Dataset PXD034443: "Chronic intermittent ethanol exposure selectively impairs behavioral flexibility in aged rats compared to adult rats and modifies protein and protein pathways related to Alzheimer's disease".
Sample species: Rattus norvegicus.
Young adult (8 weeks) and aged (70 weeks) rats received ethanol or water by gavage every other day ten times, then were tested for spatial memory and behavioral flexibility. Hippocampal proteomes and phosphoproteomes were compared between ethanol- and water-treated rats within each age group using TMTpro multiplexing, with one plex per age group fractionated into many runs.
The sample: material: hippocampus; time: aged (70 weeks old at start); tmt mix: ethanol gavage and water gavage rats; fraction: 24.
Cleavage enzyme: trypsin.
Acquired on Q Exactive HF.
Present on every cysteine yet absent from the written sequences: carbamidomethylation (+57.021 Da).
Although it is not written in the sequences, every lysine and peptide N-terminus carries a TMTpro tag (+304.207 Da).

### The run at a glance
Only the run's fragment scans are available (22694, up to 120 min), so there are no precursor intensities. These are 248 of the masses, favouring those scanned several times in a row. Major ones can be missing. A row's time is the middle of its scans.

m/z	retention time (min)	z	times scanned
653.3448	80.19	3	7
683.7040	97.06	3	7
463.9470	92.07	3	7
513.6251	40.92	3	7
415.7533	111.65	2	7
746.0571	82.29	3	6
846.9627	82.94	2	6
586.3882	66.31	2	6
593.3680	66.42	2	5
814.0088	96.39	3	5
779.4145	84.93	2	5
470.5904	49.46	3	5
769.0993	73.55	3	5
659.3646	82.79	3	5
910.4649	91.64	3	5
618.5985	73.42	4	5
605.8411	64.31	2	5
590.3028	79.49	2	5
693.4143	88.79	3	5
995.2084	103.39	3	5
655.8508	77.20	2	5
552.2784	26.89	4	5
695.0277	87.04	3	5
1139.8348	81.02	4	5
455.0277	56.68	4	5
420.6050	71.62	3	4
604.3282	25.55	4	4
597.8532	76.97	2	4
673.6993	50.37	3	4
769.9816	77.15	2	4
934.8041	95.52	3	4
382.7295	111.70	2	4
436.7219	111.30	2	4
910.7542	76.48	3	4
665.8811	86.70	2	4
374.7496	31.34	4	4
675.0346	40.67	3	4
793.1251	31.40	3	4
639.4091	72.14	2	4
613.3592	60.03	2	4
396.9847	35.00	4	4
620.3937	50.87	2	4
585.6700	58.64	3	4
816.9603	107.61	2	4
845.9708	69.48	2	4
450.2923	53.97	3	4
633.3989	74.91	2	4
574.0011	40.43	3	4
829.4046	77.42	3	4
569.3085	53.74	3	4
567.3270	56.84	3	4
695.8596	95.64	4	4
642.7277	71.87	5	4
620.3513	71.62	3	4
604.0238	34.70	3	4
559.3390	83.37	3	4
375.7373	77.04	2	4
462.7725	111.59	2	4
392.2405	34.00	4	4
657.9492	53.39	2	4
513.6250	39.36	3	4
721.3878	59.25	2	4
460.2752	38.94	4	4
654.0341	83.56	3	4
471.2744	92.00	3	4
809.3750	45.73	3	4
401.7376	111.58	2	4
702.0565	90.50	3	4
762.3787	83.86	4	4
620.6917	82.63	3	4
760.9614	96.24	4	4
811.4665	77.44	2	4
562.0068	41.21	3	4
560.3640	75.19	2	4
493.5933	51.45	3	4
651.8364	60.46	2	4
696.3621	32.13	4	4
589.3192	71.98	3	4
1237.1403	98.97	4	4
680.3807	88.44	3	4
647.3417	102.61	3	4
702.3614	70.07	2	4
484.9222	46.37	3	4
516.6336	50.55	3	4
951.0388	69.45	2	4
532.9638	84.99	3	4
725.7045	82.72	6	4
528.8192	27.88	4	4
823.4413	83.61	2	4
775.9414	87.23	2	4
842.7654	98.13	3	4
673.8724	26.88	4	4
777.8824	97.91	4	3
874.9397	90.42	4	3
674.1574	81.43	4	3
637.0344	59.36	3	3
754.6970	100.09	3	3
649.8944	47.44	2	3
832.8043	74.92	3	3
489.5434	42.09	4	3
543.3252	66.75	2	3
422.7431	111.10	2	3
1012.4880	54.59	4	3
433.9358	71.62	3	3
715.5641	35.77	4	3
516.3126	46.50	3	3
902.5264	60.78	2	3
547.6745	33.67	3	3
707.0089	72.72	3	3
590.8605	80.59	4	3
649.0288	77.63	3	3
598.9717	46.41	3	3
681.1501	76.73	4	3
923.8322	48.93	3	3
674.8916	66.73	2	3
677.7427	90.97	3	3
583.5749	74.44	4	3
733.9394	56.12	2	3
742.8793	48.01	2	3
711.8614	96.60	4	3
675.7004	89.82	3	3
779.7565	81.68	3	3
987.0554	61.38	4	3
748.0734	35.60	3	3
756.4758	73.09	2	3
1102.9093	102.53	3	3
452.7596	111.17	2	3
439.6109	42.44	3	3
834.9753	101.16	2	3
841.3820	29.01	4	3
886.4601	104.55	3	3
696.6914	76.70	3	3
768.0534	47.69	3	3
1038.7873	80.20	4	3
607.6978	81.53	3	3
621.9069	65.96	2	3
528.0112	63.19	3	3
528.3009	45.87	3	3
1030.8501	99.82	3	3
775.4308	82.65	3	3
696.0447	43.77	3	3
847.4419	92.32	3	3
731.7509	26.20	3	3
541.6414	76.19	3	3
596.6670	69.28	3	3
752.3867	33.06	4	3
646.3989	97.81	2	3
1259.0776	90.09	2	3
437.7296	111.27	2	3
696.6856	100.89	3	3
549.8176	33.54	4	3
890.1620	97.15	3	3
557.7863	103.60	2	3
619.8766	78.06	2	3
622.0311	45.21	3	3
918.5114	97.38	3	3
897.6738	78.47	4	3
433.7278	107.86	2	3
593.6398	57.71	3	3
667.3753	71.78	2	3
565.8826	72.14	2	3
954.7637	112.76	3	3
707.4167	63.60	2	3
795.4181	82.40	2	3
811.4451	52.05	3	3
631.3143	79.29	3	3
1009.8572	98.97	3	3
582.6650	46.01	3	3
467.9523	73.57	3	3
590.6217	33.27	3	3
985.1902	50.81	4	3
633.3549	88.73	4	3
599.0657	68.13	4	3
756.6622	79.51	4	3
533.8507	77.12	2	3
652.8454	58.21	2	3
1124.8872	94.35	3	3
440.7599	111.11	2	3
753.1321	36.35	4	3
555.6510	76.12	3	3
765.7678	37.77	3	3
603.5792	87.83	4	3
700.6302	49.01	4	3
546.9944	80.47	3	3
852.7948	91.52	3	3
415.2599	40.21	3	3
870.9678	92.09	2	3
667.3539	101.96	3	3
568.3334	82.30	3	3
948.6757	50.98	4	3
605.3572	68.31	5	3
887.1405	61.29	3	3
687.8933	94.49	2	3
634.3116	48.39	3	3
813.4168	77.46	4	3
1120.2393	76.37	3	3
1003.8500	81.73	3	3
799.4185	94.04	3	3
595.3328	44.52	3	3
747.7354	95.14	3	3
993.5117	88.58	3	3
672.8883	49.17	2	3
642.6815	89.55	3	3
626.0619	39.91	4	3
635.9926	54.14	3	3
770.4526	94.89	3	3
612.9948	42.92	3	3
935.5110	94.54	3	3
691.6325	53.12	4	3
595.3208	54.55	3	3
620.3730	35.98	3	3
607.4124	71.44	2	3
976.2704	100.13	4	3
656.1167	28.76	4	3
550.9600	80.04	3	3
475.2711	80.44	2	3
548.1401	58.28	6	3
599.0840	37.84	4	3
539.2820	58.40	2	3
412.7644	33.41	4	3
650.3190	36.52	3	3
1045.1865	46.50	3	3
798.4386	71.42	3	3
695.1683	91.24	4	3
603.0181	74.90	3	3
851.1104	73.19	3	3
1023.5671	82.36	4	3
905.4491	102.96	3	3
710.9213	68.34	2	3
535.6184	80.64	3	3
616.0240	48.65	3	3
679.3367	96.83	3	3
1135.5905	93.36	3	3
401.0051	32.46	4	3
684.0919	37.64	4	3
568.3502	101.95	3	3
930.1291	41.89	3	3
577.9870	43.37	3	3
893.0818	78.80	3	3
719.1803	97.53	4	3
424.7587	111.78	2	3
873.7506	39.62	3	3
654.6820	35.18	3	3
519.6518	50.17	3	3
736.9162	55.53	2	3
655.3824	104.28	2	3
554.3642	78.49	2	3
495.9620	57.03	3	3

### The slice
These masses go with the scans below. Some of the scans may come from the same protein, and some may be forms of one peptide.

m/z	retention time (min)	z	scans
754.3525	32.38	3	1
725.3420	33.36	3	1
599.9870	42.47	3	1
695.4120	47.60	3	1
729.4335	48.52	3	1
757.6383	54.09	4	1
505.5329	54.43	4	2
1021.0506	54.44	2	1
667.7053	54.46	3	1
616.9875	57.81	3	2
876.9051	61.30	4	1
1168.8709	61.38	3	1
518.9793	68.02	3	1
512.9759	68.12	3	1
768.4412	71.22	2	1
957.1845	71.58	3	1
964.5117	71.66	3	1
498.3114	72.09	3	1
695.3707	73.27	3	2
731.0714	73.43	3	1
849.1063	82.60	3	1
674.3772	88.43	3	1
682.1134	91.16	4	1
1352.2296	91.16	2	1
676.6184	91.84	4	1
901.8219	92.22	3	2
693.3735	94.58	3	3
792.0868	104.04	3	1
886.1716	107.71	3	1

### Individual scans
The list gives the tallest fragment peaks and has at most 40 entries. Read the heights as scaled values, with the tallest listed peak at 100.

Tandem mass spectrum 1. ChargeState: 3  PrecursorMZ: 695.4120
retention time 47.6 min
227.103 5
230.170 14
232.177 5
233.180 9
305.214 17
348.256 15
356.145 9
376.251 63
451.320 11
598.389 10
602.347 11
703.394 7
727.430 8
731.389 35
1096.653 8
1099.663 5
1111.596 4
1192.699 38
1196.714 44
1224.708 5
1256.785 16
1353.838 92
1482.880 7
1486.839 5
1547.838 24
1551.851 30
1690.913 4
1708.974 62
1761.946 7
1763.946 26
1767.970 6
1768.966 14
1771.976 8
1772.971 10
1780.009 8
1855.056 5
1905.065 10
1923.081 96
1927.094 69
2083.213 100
Peptide: APEEPPKEFK
Match confidence: 0.99
From: Similar to human chromosome 1 open reading frame 52 (C2h1orf52, A0A8I6AL75)
Identified fragments: {"y1": 451.320, "y2": 598.389, "y3": 727.430, "y5": 1256.785, "y6": 1353.838, "y7": 1482.880, "y9": 1708.974, "b1": 376.251, "b3": 602.347, "b4": 731.389, "b8": 1486.839, "a1": 348.256, "a4": 703.394, "internal PEE": 356.145, "cleaved tag": 305.214}

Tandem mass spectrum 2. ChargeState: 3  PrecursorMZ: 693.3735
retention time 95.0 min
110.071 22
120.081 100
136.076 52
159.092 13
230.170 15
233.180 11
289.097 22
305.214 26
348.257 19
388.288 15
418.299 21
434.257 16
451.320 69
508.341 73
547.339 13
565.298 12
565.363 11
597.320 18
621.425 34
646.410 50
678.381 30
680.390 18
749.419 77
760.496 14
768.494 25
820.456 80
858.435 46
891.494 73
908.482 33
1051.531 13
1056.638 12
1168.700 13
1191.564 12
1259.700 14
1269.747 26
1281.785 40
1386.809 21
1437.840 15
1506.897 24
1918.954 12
Peptide: EMLAAACQMFLGK
Match confidence: 0.99
From: Flotillin-1 (Flot1, Q9Z1E1)
Identified fragments: {"y1": 451.320, "y2": 508.341, "y3": 621.425, "y4": 768.494, "b1": 434.257, "b2": 565.298, "b3": 678.381, "b4": 749.419, "b5": 820.456, "b6": 891.494, "b7": 1051.531, "internal CQ": 289.097, "Imm-F": 120.081, "cleaved tag": 305.214}

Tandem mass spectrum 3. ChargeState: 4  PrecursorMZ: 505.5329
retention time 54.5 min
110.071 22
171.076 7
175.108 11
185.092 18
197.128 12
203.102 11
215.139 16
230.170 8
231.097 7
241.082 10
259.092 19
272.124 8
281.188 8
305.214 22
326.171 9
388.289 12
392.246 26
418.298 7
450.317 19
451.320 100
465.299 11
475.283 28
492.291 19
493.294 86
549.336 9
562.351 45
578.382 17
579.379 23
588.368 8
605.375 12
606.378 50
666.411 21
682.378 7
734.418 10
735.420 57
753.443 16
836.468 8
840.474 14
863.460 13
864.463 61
Peptide: STIEEITTSSSQK
Match confidence: 0.99
From: Alpha-internexin (Ina, P23565)
Identified fragments: {"y1": 451.320, "y2": 579.379, "y3": 666.411, "y4": 753.443, "y5": 840.474, "b1": 392.246, "b2": 493.294, "b3": 606.378, "b4": 735.420, "b5": 864.463, "y2-NH3": 562.351, "b2-H2O": 475.283, "b3-H2O": 588.368, "a2": 465.299, "a3": 578.382, "a5": 836.468, "internal TT-CO": 175.108, "internal TT-H2O": 185.092, "internal TI-H2O": 197.128, "internal TT": 203.102, "internal TI": 215.139, "internal EE-CO": 231.097, "internal EE-H2O": 241.082, "internal EE": 259.092, "cleaved tag": 305.214}

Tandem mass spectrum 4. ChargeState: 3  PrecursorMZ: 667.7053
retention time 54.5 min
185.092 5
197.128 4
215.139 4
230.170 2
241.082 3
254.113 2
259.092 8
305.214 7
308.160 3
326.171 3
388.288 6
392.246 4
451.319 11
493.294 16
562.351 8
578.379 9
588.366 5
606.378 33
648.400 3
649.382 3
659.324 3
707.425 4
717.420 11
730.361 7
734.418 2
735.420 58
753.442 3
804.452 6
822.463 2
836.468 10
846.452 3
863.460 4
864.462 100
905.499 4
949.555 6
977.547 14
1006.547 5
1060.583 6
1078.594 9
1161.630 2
Relative to scan 3, this peptide measures about 18.01 Da lighter. Recurring here: that scan's b1, b2, b3, b4, b5, y1 and y4. Shifted by that mass: scan 3's y5 to 822.463.
Peptide: STIEEITTS(-18.01)SSQK
Match confidence: 0.80
Runners-up: STIEEITT(-18.01)SSSQK, probability 0.05
The site of the modification is ambiguous.
From: Alpha-internexin (Ina, P23565)
Identified fragments, taking the likeliest candidate: {"y1": 451.319, "y4": 753.442, "y5": 822.463, "b1": 392.246, "b2": 493.294, "b3": 606.378, "b4": 735.420, "b5": 864.462, "b6": 977.547, "b7": 1078.594, "y2-NH3": 562.351, "y3-H2O": 648.400, "y3-NH3": 649.382, "y5-H2O": 804.452, "y6-H2O": 905.499, "y7-H2O": 1006.547, "b3-H2O": 588.366, "b5-H2O": 846.452, "b7-H2O": 1060.583, "b8-H2O": 1161.630, "a3": 578.379, "a4": 707.425, "a5": 836.468, "a6": 949.555, "internal TI-H2O": 197.128, "internal TI": 215.139, "internal EE-H2O": 241.082, "internal EE": 259.092, "cleaved tag": 305.214}

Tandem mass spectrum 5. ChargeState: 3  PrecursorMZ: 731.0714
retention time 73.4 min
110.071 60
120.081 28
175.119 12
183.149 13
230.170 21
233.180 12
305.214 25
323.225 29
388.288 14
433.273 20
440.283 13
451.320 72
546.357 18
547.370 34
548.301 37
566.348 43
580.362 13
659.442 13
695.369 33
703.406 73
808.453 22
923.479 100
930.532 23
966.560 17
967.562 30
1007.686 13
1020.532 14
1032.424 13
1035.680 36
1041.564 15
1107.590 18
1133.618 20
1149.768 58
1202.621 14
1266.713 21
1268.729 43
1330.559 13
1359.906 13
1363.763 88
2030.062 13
Peptide: QN(+0.98)FIDPLQNLHDK
Match confidence: 0.99
From: Endophilin-A1 (Sh3gl2, O35179)
Identified fragments: {"y1": 451.320, "y2": 566.348, "y3": 703.406, "y5": 930.532, "y8": 1268.729, "b1": 433.273, "b2": 548.301, "b3": 695.369, "b4": 808.453, "b5": 923.479, "b6": 1020.532, "b7": 1133.618, "y6-NH3": 1041.564, "Imm-H": 110.071, "Imm-F": 120.081, "cleaved tag": 305.214}

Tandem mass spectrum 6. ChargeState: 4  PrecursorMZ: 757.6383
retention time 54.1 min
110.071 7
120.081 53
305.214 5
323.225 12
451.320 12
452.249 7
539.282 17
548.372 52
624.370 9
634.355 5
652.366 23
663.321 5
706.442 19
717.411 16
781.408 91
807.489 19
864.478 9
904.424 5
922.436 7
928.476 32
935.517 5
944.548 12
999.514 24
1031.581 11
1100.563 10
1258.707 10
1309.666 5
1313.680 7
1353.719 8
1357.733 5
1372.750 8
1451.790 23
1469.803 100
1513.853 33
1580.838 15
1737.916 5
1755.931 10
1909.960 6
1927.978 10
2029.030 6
Peptide: M(+15.99)SLEFATGDGTQPNGGLSHTGTPK
Match confidence: 0.99
From: Endophilin-A1 (Sh3gl2, O35179)
Identified fragments: {"y1": 451.320, "y2": 548.372, "y4": 706.442, "y5": 807.489, "y6": 944.548, "y7": 1031.581, "y10": 1258.707, "y11": 1372.750, "y12": 1469.803, "y15": 1755.931, "y17": 1927.978, "y18": 2029.030, "b1": 452.249, "b2": 539.282, "b3": 652.366, "b4": 781.408, "b5": 928.476, "b6": 999.514, "b7": 1100.563, "y12-H2O": 1451.790, "y13-NH3": 1580.838, "y15-H2O": 1737.916, "y17-H2O": 1909.960, "b3-H2O": 634.355, "b4-CH4SO": 717.411, "b5-CH4SO": 864.478, "b6-CH4SO": 935.517, "a3": 624.370, "Imm-H": 110.071, "Imm-F": 120.081, "cleaved tag": 305.214}

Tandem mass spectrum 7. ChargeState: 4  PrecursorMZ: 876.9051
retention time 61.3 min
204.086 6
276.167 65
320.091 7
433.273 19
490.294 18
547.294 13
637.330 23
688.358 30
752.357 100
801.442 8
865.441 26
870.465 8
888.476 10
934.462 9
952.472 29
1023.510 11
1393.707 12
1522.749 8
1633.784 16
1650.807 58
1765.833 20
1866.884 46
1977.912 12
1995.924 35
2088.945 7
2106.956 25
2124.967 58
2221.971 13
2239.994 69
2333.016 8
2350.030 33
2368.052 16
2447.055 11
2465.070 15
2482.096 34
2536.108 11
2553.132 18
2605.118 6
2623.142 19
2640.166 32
Peptide: QGM(+15.99)DLSANQDEETDQETFQLEIDRDTR
Match confidence: 0.99
From: Fascin (Fscn1, P85845)
Identified fragments: {"y2": 276.167, "y4": 547.294, "y11": 1393.707, "y12": 1522.749, "y13": 1650.807, "y14": 1765.833, "y15": 1866.884, "y16": 1995.924, "y17": 2124.967, "y18": 2239.994, "y19": 2368.052, "y20": 2482.096, "y21": 2553.132, "y22": 2640.166, "b1": 433.273, "b2": 490.294, "b3": 637.330, "b4": 752.357, "b5": 865.441, "b6": 952.472, "b7": 1023.510, "y11-H2O^2": 688.358, "y13-NH3": 1633.784, "y16-H2O": 1977.912, "y17-H2O": 2106.956, "y18-H2O": 2221.971, "y19-H2O": 2350.030, "y20-NH3": 2465.070, "y21-NH3": 2536.108, "y22-NH3": 2623.142, "b5-CH4SO": 801.442, "b6-CH4SO": 888.476, "b6-H2O": 934.462, "internal GM(+15.99)D": 320.091}

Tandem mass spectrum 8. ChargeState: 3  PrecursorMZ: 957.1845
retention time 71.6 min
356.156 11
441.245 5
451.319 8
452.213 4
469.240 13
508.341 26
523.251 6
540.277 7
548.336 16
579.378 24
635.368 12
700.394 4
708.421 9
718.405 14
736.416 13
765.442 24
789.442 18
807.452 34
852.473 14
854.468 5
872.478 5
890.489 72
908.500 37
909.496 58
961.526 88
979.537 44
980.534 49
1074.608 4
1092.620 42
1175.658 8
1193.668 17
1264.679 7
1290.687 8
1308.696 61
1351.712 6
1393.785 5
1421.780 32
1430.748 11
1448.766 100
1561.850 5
Peptide: SGVSTATAITDIPSGNLAGSGEAGK
Match confidence: 0.99
From: Coronin (Coro1b, G3V940)
Identified fragments: {"y1": 451.319, "y2": 508.341, "y3": 579.378, "y4": 708.421, "y5": 765.442, "y6": 852.473, "y7": 909.496, "y8": 980.534, "y11": 1264.679, "y12": 1351.712, "y13": 1448.766, "y14": 1561.850, "b3": 548.336, "b4": 635.368, "b5": 736.416, "b6": 807.452, "b7": 908.500, "b8": 979.537, "b9": 1092.620, "b10": 1193.668, "b11": 1308.696, "b12": 1421.780, "y13-H2O": 1430.748, "b5-H2O": 718.405, "b6-H2O": 789.442, "b7-H2O": 890.489, "b8-H2O": 961.526, "b9-H2O": 1074.608, "b10-H2O": 1175.658, "b11-H2O": 1290.687, "a12": 1393.785, "internal PSGN": 356.156, "internal PSGNL": 469.240, "internal PSGNLA": 540.277}

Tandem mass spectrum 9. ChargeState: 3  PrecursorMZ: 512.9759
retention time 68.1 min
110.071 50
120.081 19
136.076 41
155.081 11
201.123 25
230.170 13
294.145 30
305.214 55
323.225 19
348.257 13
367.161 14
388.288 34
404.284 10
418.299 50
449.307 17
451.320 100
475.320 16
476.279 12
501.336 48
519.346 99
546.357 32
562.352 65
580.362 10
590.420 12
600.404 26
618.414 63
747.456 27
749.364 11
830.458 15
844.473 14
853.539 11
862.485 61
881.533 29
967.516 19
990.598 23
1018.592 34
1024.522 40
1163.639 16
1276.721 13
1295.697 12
Peptide: LTVED(-18.01)LEK
Match confidence: 0.45
Runners-up: LTVEDLE(-18.01)K, probability 0.40
The site of the modification is ambiguous.
From: Microtubule-associated protein RP/EB family member 1 (Mapre1, Q66HR2)
Identified fragments, taking the likeliest candidate: {"y1": 451.320, "y2": 580.362, "b1": 418.299, "b2": 519.346, "b3": 618.414, "b4": 747.456, "b5": 844.473, "y2-H2O": 562.352, "b2-H2O": 501.336, "b3-H2O": 600.404, "a3": 590.420, "internal TV": 201.123, "cleaved tag": 305.214}

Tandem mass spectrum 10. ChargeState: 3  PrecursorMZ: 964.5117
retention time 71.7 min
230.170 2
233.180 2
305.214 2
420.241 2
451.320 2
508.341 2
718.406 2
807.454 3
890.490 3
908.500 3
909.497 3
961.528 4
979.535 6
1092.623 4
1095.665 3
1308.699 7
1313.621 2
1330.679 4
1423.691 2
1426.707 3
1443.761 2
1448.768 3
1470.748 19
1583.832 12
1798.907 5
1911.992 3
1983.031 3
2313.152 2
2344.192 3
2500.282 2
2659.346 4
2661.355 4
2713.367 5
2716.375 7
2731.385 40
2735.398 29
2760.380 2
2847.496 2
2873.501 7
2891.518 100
Compared with scan 8, this peptide measures about 21.98 Da heavier. The peaks in common include scan 8's b6, b7, b8, b9, y1, y2, y7 and y13. Moved by the same mass: scan 8's b11 to 1330.679, b12 to 1443.761.
Peptide: SGVSTATAITDIPSGNLAGSGEAGK + a sodium ion in place of a proton (+21.982 Da) (site open)
Match confidence: 0.90
From: Coronin (Coro1b, G3V940)
Identified fragments: {"y1": 451.320, "y2": 508.341, "y7": 909.497, "y13": 1448.768, "y22": 2344.192, "y24": 2500.282, "b6": 807.454, "b7": 908.500, "b8": 979.535, "b9": 1092.623, "b11": 1330.679, "b12": 1443.761, "b16": 1798.907, "b17": 1911.992, "b18": 1983.031, "b22": 2313.152, "b5-H2O": 718.406, "b7-H2O": 890.490, "b8-H2O": 961.528, "precursor": 2891.518, "cleaved tag": 305.214}

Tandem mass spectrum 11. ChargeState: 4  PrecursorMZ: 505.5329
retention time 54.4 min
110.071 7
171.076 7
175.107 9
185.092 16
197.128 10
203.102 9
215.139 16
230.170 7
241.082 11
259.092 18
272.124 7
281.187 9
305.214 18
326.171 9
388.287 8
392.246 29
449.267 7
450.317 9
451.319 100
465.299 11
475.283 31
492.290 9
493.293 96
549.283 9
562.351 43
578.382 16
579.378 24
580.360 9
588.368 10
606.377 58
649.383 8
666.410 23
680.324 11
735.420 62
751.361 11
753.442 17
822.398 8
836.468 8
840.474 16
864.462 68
The same precursor as scan 3 and at about the same time. Shared peaks include that scan's b3, b4, b5, y1, y2, y3, y4 and y5.
Peptide: STIEEITTSSSQK
Match confidence: 0.99
From: Alpha-internexin (Ina, P23565)
Identified fragments: {"y1": 451.319, "y2": 579.378, "y3": 666.410, "y4": 753.442, "y5": 840.474, "b1": 392.246, "b2": 493.293, "b3": 606.377, "b4": 735.420, "b5": 864.462, "y2-NH3": 562.351, "y3-NH3": 649.383, "b2-H2O": 475.283, "b3-H2O": 588.368, "a2": 465.299, "a3": 578.382, "a5": 836.468, "internal TT-CO": 175.107, "internal TT-H2O": 185.092, "internal TI-H2O": 197.128, "internal TT": 203.102, "internal TI": 215.139, "internal EE-H2O": 241.082, "internal EE": 259.092, "cleaved tag": 305.214}

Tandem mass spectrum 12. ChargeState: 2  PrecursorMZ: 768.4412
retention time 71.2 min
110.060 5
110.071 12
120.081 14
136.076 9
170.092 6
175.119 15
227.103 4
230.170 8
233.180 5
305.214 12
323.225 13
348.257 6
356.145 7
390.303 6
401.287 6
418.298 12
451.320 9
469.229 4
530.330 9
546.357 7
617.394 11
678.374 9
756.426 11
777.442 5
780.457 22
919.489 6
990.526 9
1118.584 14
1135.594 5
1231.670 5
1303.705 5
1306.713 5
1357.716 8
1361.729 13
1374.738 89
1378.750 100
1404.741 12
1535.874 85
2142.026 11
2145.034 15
Peptide: LQAYPEELIR
Match confidence: 0.99
From: Cullin-9 (Cul9, A0A0G2K652)
Identified fragments: {"y1": 175.119, "y3": 401.287, "y4": 530.330, "y6": 756.426, "y7": 919.489, "y8": 990.526, "y9": 1118.584, "b1": 418.298, "b2": 546.357, "b3": 617.394, "b4": 780.457, "b7": 1135.594, "a1": 390.303, "precursor": 1535.874, "internal PEE": 356.145, "internal PEEL": 469.229, "Imm-Y": 136.076, "cleaved tag": 305.214}

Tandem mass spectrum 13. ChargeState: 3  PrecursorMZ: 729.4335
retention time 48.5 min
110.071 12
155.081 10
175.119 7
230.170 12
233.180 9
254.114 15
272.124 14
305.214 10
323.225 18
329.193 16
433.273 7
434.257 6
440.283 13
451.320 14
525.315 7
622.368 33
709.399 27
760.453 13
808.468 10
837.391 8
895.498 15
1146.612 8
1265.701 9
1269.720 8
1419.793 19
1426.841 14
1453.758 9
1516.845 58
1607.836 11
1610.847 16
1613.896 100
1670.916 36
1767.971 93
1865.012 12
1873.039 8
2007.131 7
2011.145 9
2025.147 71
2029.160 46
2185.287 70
Peptide: QVLDGKEEVEK
Match confidence: 0.90
From: TATA element modulatory factor 1 (Tmf1, A0A0G2JZ48)
Identified fragments: {"y1": 451.320, "y4": 808.468, "y7": 1426.841, "b1": 433.273, "b4": 760.453, "cleaved tag": 305.214}

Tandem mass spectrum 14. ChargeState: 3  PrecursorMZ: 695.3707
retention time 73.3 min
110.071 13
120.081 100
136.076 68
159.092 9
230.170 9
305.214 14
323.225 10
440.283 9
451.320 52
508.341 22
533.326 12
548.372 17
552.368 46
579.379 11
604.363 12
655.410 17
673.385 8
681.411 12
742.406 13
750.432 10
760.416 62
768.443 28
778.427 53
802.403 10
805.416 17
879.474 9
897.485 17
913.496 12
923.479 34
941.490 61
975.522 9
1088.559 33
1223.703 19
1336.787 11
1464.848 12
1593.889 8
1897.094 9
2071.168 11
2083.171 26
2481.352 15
Peptide: IDASSYFVESETK
Match confidence: 0.99
From: HECT-type E3 ubiquitin transferase (Hecw1, A6K9C4)
Identified fragments: {"y1": 451.320, "y2": 552.368, "y3": 681.411, "y4": 768.443, "y5": 897.485, "b2": 533.326, "b3": 604.363, "b5": 778.427, "b6": 941.490, "b7": 1088.559, "y4-H2O": 750.432, "y5-H2O": 879.474, "b4-H2O": 673.385, "b5-H2O": 760.416, "b6-H2O": 923.479, "a6": 913.496, "Imm-F": 120.081, "Imm-Y": 136.076, "cleaved tag": 305.214}

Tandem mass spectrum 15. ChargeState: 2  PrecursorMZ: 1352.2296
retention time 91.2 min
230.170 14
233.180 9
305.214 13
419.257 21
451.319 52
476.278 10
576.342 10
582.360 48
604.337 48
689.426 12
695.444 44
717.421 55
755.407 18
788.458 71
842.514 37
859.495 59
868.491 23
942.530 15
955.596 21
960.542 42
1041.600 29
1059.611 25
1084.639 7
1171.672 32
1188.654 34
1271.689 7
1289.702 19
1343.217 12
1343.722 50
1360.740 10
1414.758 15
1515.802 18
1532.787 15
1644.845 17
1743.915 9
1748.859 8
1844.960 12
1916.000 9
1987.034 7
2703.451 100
Peptide: NGQLAATVETAGDSELFLMK
Match confidence: 0.99
From: Fascin (Fscn1, P85845)
Identified fragments: {"y1": 451.319, "y2": 582.360, "y3": 695.444, "y4": 842.514, "y5": 955.596, "y6": 1084.639, "y7": 1171.672, "y9": 1343.722, "y10": 1414.758, "y11": 1515.802, "y12": 1644.845, "y13": 1743.915, "y14": 1844.960, "y15": 1916.000, "y16": 1987.034, "b1": 419.257, "b2": 476.278, "b3": 604.337, "b4": 717.421, "b5": 788.458, "b6": 859.495, "b7": 960.542, "b8": 1059.611, "b9": 1188.654, "b10": 1289.702, "b11": 1360.740, "b13": 1532.787, "b15": 1748.859, "b7-H2O": 942.530, "b8-H2O": 1041.600, "b10-H2O": 1271.689, "a3": 576.342, "a4": 689.426, "precursor-H2O^2": 1343.217, "precursor": 2703.451, "cleaved tag": 305.214}

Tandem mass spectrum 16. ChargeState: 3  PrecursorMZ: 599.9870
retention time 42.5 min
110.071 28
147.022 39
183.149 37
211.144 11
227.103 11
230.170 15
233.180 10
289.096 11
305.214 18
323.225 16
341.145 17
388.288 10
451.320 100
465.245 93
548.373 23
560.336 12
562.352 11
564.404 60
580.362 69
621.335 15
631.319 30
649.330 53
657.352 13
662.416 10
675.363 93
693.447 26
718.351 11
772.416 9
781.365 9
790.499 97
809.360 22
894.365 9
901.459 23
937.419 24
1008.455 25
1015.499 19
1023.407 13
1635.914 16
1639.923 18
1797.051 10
Peptide: CPSCQAPIEK
Match confidence: 0.99
From: Cullin-9 (Cul9, A0A0G2K652)
Identified fragments: {"y1": 451.320, "y2": 580.362, "y3": 693.447, "y4": 790.499, "b1": 465.245, "b3": 649.330, "b4": 809.360, "b5": 937.419, "b6": 1008.455, "y2-H2O": 562.352, "b3-H2O": 631.319, "a3": 621.335, "a4": 781.365, "internal PI-CO": 183.149, "internal PI": 211.144, "internal CQ": 289.096, "cleaved tag": 305.214}

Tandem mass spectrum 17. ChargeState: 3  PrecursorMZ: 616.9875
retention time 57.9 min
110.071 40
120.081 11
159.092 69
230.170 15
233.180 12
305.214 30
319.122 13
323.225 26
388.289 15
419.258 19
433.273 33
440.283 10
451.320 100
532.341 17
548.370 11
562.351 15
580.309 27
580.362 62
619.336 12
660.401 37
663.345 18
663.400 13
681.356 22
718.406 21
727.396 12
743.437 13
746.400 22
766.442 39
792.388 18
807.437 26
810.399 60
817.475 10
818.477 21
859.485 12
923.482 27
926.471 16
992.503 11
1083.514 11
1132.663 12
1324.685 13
Peptide: NLQM(+15.99)WEEM(+15.99)K
Match confidence: 0.75
Runners-up: NLQM(+15.99)WEM(+15.99)EK, probability 0.25
These differ by one swap of neighbours.
From: Bifunctional glutamate/proline--tRNA ligase (Eprs1, A0A8I6GJ92), if the peptide is right
Identified fragments, taking the likeliest candidate: {"y1": 451.320, "y3": 727.396, "b1": 419.258, "b2": 532.341, "b3": 660.401, "b4": 807.437, "y3-CH4SO": 663.400, "b4-CH4SO": 743.437, "Imm-W": 159.092, "cleaved tag": 305.214}

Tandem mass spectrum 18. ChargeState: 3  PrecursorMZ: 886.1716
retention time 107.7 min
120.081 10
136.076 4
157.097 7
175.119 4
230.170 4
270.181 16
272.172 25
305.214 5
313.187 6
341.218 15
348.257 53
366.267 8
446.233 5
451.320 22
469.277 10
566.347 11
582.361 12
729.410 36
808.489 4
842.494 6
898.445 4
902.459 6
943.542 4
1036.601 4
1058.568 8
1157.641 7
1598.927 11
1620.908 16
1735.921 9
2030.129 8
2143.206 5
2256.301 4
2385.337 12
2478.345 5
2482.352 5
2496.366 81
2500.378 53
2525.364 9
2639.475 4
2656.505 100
Peptide: YQVLLDGLVLQGLYQLLEPR + a sodium ion in place of a proton (+21.982 Da) (site open)
Match confidence: 0.40
From: V-type proton ATPase subunit E 1 (Atp6v1e1, Q6PCU2), if the peptide is right
Identified fragments: {"y1": 175.119, "y2": 272.172, "y14": 1598.927, "y15": 1735.921, "b4": 808.489, "b15": 2030.129, "b16": 2143.206, "b17": 2256.301, "b18": 2385.337, "precursor": 2656.505, "Imm-Y": 136.076, "cleaved tag": 305.214}

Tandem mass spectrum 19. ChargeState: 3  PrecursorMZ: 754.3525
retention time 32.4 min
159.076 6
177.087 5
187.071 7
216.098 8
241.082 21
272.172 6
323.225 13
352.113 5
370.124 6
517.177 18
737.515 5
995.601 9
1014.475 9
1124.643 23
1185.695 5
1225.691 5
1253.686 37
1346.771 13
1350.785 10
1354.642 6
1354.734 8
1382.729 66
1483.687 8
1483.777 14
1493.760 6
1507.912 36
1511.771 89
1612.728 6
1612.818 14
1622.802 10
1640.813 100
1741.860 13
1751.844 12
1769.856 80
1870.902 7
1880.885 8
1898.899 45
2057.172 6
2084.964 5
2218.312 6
Peptide: KEEEEEEEEEEGAS
Match confidence: 0.99
From: Alpha-internexin (Ina, P23565)
Identified fragments: {"y2": 177.087, "b1": 737.515, "b3": 995.601, "b4": 1124.643, "b5": 1253.686, "b6": 1382.729, "b7": 1511.771, "b8": 1640.813, "b9": 1769.856, "b10": 1898.899, "b11^2": 1014.475, "b12": 2084.964, "y2-H2O": 159.076, "y3-H2O": 216.098, "b7-H2O": 1493.760, "b8-H2O": 1622.802, "b9-H2O": 1751.844, "b10-H2O": 1880.885, "a5": 1225.691, "a6": 1354.734, "a7": 1483.777, "a8": 1612.818, "a9": 1741.860, "a10": 1870.902, "internal EG": 187.071, "internal EEEE": 517.177}

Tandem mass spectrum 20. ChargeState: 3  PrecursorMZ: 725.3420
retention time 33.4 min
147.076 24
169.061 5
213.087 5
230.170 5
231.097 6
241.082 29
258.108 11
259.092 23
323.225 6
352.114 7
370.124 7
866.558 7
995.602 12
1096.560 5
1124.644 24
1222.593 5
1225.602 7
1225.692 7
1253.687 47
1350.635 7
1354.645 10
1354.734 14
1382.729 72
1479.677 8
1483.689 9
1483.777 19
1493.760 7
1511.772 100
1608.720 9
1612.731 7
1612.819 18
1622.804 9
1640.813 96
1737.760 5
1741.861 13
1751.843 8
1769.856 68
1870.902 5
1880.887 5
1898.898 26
Against scan 19, the neutral mass is about 87.03 Da lighter. Recurring here: scan 19's b3, b4, b5, b6, b7, b8, b9 and b10.
Peptide: KEEEEEEEEEEGA
Match confidence: 0.99
From: Alpha-internexin (Ina, P23565)
Identified fragments: {"y2": 147.076, "b2": 866.558, "b3": 995.602, "b4": 1124.644, "b5": 1253.687, "b6": 1382.729, "b7": 1511.772, "b8": 1640.813, "b9": 1769.856, "b10": 1898.898, "y3-H2O": 258.108, "b7-H2O": 1493.760, "b8-H2O": 1622.804, "b9-H2O": 1751.843, "b10-H2O": 1880.887, "a5": 1225.692, "a6": 1354.734, "a7": 1483.777, "a8": 1612.819, "a9": 1741.861, "a10": 1870.902, "internal EE-CO": 231.097, "internal EE-H2O": 241.082, "internal EE": 259.092}

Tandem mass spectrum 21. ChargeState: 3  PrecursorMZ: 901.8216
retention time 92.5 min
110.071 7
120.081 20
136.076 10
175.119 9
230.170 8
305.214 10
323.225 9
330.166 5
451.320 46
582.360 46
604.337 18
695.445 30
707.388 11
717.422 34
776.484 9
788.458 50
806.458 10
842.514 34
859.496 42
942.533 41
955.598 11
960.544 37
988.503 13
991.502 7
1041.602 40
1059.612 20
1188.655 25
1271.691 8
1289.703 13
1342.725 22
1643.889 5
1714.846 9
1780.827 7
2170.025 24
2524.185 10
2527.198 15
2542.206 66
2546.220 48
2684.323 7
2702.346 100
Same neutral mass as scan 15, at another charge. The peaks in common include scan 15's b8, b9, b10, y1, y2, y3, y4 and y5.
Peptide: NGQLAATVETAGDSELFLMK
Match confidence: 0.99
From: Fascin (Fscn1, P85845)
Identified fragments: {"y1": 451.320, "y2": 582.360, "y3": 695.445, "y4": 842.514, "y5": 955.598, "b3": 604.337, "b4": 717.422, "b5": 788.458, "b6": 859.496, "b7": 960.544, "b8": 1059.612, "b9": 1188.655, "b10": 1289.703, "b7-H2O": 942.533, "b8-H2O": 1041.602, "b10-H2O": 1271.691, "b11-H2O": 1342.725, "internal TVE": 330.166, "Imm-F": 120.081, "cleaved tag": 305.214}

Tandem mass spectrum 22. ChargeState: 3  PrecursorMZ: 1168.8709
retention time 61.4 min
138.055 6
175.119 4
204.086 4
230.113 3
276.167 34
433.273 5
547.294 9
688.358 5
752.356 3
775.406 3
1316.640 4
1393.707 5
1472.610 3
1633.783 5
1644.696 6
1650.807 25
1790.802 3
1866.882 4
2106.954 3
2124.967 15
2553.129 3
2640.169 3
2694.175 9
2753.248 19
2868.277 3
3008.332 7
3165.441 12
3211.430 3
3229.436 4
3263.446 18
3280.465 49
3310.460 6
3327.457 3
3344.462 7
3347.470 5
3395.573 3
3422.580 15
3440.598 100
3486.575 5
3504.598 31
The same neutral mass as scan 7, at another charge and at about the same time. Recurring here: scan 7's y2, y4, y11, y13, y15, y17, y21 and y22.
Peptide: QGM(+15.99)DLSANQDEETDQETFQLEIDRDTR
Match confidence: 0.99
From: Fascin (Fscn1, P85845)
Identified fragments: {"y1": 175.119, "y2": 276.167, "y4": 547.294, "y6": 775.406, "y11": 1393.707, "y13": 1650.807, "y15": 1866.882, "y17": 2124.967, "y21": 2553.129, "y22": 2640.169, "y23": 2753.248, "y24": 2868.277, "b1": 433.273, "b4": 752.356, "b25": 3229.436, "y11-H2O^2": 688.358, "y13-NH3": 1633.783, "y17-H2O": 2106.954, "y26-CH4SO": 3008.332, "b10-CH4SO": 1316.640, "b14-CH4SO": 1790.802, "b25-CH4SO": 3165.441, "b25-H2O": 3211.430, "precursor": 3504.598}

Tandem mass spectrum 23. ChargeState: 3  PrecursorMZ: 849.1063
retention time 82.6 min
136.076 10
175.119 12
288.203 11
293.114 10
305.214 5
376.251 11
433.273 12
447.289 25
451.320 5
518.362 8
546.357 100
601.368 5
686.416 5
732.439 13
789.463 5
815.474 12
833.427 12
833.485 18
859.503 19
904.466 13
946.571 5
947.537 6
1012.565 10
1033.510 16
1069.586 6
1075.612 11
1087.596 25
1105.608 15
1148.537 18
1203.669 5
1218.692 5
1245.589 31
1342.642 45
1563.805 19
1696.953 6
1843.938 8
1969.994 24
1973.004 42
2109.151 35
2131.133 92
Peptide: QIWTLEQPPDEAGSAAVCLR
Match confidence: 0.99
From: Fascin (Fscn1, P85845)
Identified fragments: {"y1": 175.119, "y2": 288.203, "y8": 833.427, "y9": 904.466, "y10": 1033.510, "y11": 1148.537, "y12": 1245.589, "y13": 1342.642, "b1": 433.273, "b2": 546.357, "b3": 732.439, "b4": 833.485, "b5": 946.571, "b6": 1075.612, "b7": 1203.669, "b4-H2O": 815.474, "a2": 518.362, "cleaved tag": 305.214}

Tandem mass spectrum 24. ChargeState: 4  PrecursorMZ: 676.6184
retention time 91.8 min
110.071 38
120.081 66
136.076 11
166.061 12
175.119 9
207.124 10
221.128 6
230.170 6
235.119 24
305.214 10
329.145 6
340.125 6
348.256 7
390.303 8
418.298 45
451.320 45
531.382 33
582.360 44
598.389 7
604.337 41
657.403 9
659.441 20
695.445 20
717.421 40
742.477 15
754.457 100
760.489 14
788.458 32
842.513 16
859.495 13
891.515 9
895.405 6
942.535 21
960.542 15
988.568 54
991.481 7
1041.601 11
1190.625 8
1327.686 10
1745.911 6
Same neutral mass as scan 15, at another charge. Shared peaks include that scan's b4, b5, b6, b7, y1, y2, y3 and y4.
Peptide: NGQLAATVETAGDSELFLMK
Match confidence: 0.90
From: Fascin (Fscn1, P85845)
Identified fragments: {"y1": 451.320, "y2": 582.360, "y3": 695.445, "y4": 842.513, "b3": 604.337, "b4": 717.421, "b5": 788.458, "b6": 859.495, "b7": 960.542, "b7-H2O": 942.535, "b8-H2O": 1041.601, "Imm-F": 120.081, "cleaved tag": 305.214}

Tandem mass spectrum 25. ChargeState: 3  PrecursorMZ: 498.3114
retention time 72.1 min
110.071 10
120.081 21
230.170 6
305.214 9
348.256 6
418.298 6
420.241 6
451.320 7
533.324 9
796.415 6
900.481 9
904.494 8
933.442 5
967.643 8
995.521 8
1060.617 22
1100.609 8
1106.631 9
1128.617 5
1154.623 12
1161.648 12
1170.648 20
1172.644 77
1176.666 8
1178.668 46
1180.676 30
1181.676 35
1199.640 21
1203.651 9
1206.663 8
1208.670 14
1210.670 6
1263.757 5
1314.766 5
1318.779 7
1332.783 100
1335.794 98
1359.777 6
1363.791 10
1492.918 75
Peptide: no confident match

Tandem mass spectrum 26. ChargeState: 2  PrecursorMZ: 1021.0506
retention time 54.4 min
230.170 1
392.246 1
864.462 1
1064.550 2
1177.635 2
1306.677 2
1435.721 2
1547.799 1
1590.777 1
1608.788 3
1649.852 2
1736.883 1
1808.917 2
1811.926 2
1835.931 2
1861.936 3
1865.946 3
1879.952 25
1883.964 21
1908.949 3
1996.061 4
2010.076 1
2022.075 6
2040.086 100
Peptide: unidentified

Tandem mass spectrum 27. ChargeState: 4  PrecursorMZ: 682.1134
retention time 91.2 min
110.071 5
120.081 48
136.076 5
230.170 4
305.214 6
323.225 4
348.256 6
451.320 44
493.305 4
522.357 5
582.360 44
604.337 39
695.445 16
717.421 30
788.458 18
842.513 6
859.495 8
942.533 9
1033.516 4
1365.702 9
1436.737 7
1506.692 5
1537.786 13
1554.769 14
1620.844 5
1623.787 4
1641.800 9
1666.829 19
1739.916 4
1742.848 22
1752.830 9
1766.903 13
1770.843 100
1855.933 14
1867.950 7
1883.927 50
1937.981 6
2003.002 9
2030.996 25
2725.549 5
Compared with scan 15, the neutral mass is about 21.98 Da heavier. The peaks in common include that scan's b3, b4, b5, b6, y1, y2, y3 and y4. Shifted by that mass: that scan's b13 to 1554.769, b15 to 1770.843, y9 to 1365.702, y10 to 1436.737, y11 to 1537.786.
Peptide: NGQLAATVETAGDSELFLMK + a sodium ion in place of a proton (+21.982 Da) (site open)
Match confidence: 0.90
From: Fascin (Fscn1, P85845)
Identified fragments: {"y1": 451.320, "y2": 582.360, "y3": 695.445, "y4": 842.513, "y9": 1365.702, "y10": 1436.737, "y11": 1537.786, "y12": 1666.829, "y15": 1937.981, "b3": 604.337, "b4": 717.421, "b5": 788.458, "b6": 859.495, "b13": 1554.769, "b14": 1641.800, "b15": 1770.843, "b16": 1883.927, "b17": 2030.996, "b7-H2O": 942.533, "b14-H2O": 1623.787, "b15-H2O": 1752.830, "a15": 1742.848, "a16": 1855.933, "a17": 2003.002, "Imm-F": 120.081, "cleaved tag": 305.214}

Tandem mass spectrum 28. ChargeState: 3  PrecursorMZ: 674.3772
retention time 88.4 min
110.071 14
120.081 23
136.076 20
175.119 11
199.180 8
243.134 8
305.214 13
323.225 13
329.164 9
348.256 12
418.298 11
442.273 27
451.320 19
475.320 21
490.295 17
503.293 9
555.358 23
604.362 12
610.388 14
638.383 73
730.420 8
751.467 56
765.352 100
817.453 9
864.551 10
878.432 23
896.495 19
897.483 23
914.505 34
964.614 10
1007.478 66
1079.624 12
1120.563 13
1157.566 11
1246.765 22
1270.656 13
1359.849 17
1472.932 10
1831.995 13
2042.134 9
Peptide: LGYILT(-18.01)CPSNLGTGLR
Match confidence: 0.90
From: Creatine kinase B-type (Ckb, P07335) (or a close relative)
Identified fragments: {"y1": 175.119, "y5": 503.293, "y7": 730.420, "y8": 817.453, "y9": 914.505, "y11": 1157.566, "y12": 1270.656, "b1": 418.298, "b2": 475.320, "b3": 638.383, "b4": 751.467, "b5": 864.551, "y9-H2O": 896.495, "y9-NH3": 897.483, "a3": 610.388, "Imm-Y": 136.076, "cleaved tag": 305.214}

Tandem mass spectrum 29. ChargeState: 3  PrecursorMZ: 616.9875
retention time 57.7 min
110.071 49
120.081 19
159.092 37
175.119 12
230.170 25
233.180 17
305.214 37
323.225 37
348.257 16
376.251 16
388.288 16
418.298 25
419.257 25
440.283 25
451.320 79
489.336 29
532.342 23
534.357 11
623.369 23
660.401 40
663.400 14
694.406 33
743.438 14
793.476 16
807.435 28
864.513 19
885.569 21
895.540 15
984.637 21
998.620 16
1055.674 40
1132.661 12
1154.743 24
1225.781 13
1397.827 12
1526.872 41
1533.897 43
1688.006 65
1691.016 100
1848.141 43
Peptide: NLQM(+15.99)WEEM(+15.99)K
Match confidence: 0.99
From: Bifunctional glutamate/proline--tRNA ligase (Eprs1, A0A8I6GJ92)
Identified fragments: {"y1": 451.320, "b1": 419.257, "b2": 532.342, "b3": 660.401, "b4": 807.435, "y2-CH4SO": 534.357, "y3-CH4SO": 663.400, "b4-CH4SO": 743.438, "Imm-W": 159.092, "cleaved tag": 305.214}

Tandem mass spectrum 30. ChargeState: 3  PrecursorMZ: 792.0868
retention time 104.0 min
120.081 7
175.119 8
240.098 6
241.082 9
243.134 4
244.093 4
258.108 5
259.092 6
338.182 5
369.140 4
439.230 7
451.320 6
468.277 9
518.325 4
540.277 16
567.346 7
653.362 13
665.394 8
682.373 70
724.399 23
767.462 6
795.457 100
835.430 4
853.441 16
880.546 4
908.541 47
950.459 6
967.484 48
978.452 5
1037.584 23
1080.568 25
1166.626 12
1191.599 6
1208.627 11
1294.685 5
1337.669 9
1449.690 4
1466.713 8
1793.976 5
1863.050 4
Peptide: YVDLIEEQLNEALTTYR
Match confidence: 0.99
From: RPTOR independent companion of MTOR, complex 2 (Rictor, A0A8I5ZNG4)
Identified fragments: {"y1": 175.119, "y2": 338.182, "y3": 439.230, "y4": 540.277, "y5": 653.362, "y6": 724.399, "y7": 853.441, "y8": 967.484, "y9": 1080.568, "y10": 1208.627, "y11": 1337.669, "y12": 1466.713, "b1": 468.277, "b2": 567.346, "b3": 682.373, "b4": 795.457, "b5": 908.541, "b6": 1037.584, "b7": 1166.626, "b8": 1294.685, "y7-H2O": 835.430, "y8-NH3": 950.459, "y10-NH3": 1191.599, "y12-NH3": 1449.690, "a4": 767.462, "a5": 880.546, "internal EQ-H2O": 240.098, "internal EE-H2O": 241.082, "internal IE": 243.134, "internal NE": 244.093, "internal EQ": 258.108, "internal EE": 259.092}

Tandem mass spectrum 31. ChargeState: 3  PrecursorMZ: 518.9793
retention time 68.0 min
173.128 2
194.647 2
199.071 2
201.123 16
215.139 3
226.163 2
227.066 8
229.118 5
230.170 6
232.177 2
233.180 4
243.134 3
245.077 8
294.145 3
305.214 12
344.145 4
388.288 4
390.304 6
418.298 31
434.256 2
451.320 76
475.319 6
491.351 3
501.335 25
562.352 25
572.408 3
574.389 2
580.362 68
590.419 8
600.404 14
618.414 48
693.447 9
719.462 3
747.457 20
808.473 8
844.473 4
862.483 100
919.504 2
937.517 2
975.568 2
Peptide: LTVEDLEK
Match confidence: 0.99
From: Microtubule-associated protein RP/EB family member 1 (Mapre1, Q66HR2)
Identified fragments: {"y1": 451.320, "y1^2": 226.163, "y2": 580.362, "y3": 693.447, "y4": 808.473, "y5": 937.517, "b1": 418.298, "b3": 618.414, "b4": 747.457, "b5": 862.483, "b6": 975.568, "y2-H2O": 562.352, "y5-H2O": 919.504, "b2-H2O": 501.335, "b3-H2O": 600.404, "b5-H2O": 844.473, "a1": 390.304, "a2": 491.351, "a3": 590.419, "a4": 719.462, "internal TV-CO": 173.128, "internal TV": 201.123, "internal LE-CO": 215.139, "internal ED-H2O": 227.066, "internal VE": 229.118, "internal LE": 243.134, "internal ED": 245.077, "internal VED": 344.145, "cleaved tag": 305.214}

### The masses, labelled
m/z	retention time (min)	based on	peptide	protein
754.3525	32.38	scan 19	KEEEEEEEEEEGAS	Ina
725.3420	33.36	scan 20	KEEEEEEEEEEGA	Ina
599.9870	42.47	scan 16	CPSCQAPIEK	Cul9
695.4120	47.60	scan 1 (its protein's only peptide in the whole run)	APEEPPKEFK	C2h1orf52 (rests on one peptide)
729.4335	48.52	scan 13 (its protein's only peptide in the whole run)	QVLDGKEEVEK	Tmf1 (rests on one peptide)
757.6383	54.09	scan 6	M(+15.99)SLEFATGDGTQPNGGLSHTGTPK	Sh3gl2
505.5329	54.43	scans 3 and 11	STIEEITTSSSQK	Ina
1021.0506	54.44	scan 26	unassigned	-
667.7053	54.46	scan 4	STIEEITTS(-18.01)SSQK (site uncertain)	Ina
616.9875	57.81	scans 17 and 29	NLQM(+15.99)WEEM(+15.99)K	Eprs1
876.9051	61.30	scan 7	QGM(+15.99)DLSANQDEETDQETFQLEIDRDTR	Fscn1
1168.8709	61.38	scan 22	QGM(+15.99)DLSANQDEETDQETFQLEIDRDTR	Fscn1
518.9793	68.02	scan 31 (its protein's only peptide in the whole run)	LTVEDLEK	Mapre1 (rests on one peptide)
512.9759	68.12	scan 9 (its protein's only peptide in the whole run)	LTVED(-18.01)LEK (site uncertain)	Mapre1 (rests on one peptide)
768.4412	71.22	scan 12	LQAYPEELIR	Cul9
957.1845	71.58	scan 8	SGVSTATAITDIPSGNLAGSGEAGK	Coro1b
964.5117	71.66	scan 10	SGVSTATAITDIPSGNLAGSGEAGK + a sodium ion in place of a proton (+21.982 Da) (site open)	Coro1b
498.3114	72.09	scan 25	unassigned	-
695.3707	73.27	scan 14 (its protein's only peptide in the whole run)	IDASSYFVESETK	Hecw1 (rests on one peptide)
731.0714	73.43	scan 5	QN(+0.98)FIDPLQNLHDK	Sh3gl2
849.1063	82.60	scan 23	QIWTLEQPPDEAGSAAVCLR	Fscn1
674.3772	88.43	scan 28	LGYILT(-18.01)CPSNLGTGLR	Ckb (or a close relative)
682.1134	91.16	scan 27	NGQLAATVETAGDSELFLMK, carrying a sodium ion in place of a proton (+21.982 Da) at an undetermined site	Fscn1
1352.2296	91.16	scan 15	NGQLAATVETAGDSELFLMK	Fscn1
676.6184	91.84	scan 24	NGQLAATVETAGDSELFLMK	Fscn1
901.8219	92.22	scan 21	NGQLAATVETAGDSELFLMK	Fscn1
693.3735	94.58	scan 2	EMLAAACQMFLGK	Flot1
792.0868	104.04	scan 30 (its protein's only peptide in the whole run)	YVDLIEEQLNEALTTYR	Rictor (rests on one peptide)
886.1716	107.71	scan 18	YQVLLDGLVLQGLYQLLEPR + a sodium ion in place of a proton (+21.982 Da) (site open) (only a guess)	Atp6v1e1, if the peptide is right

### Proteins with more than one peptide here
- Scans 3, 4, 11, 19 and 20: 3 peptides of Alpha-internexin (Ina, P23565). These scans cover residues 448-461 and 492-504 of its 505 residues.
- Scans 5 and 6: 2 peptides of Endophilin-A1 (Sh3gl2, O35179). These scans cover residues 137-149 and 261-284 of its 352 residues.
- Scans 7, 15, 21, 22, 23, 24 and 27: 3 peptides of Fascin (Fscn1, P85845). These scans cover residues 44-63, 277-303 and 360-379 of its 493 residues.
- Scans 12 and 16: 2 peptides of Cullin-9 (Cul9, A0A0G2K652). These scans cover residues 18-27 and 2257-2266 of its 2541 residues.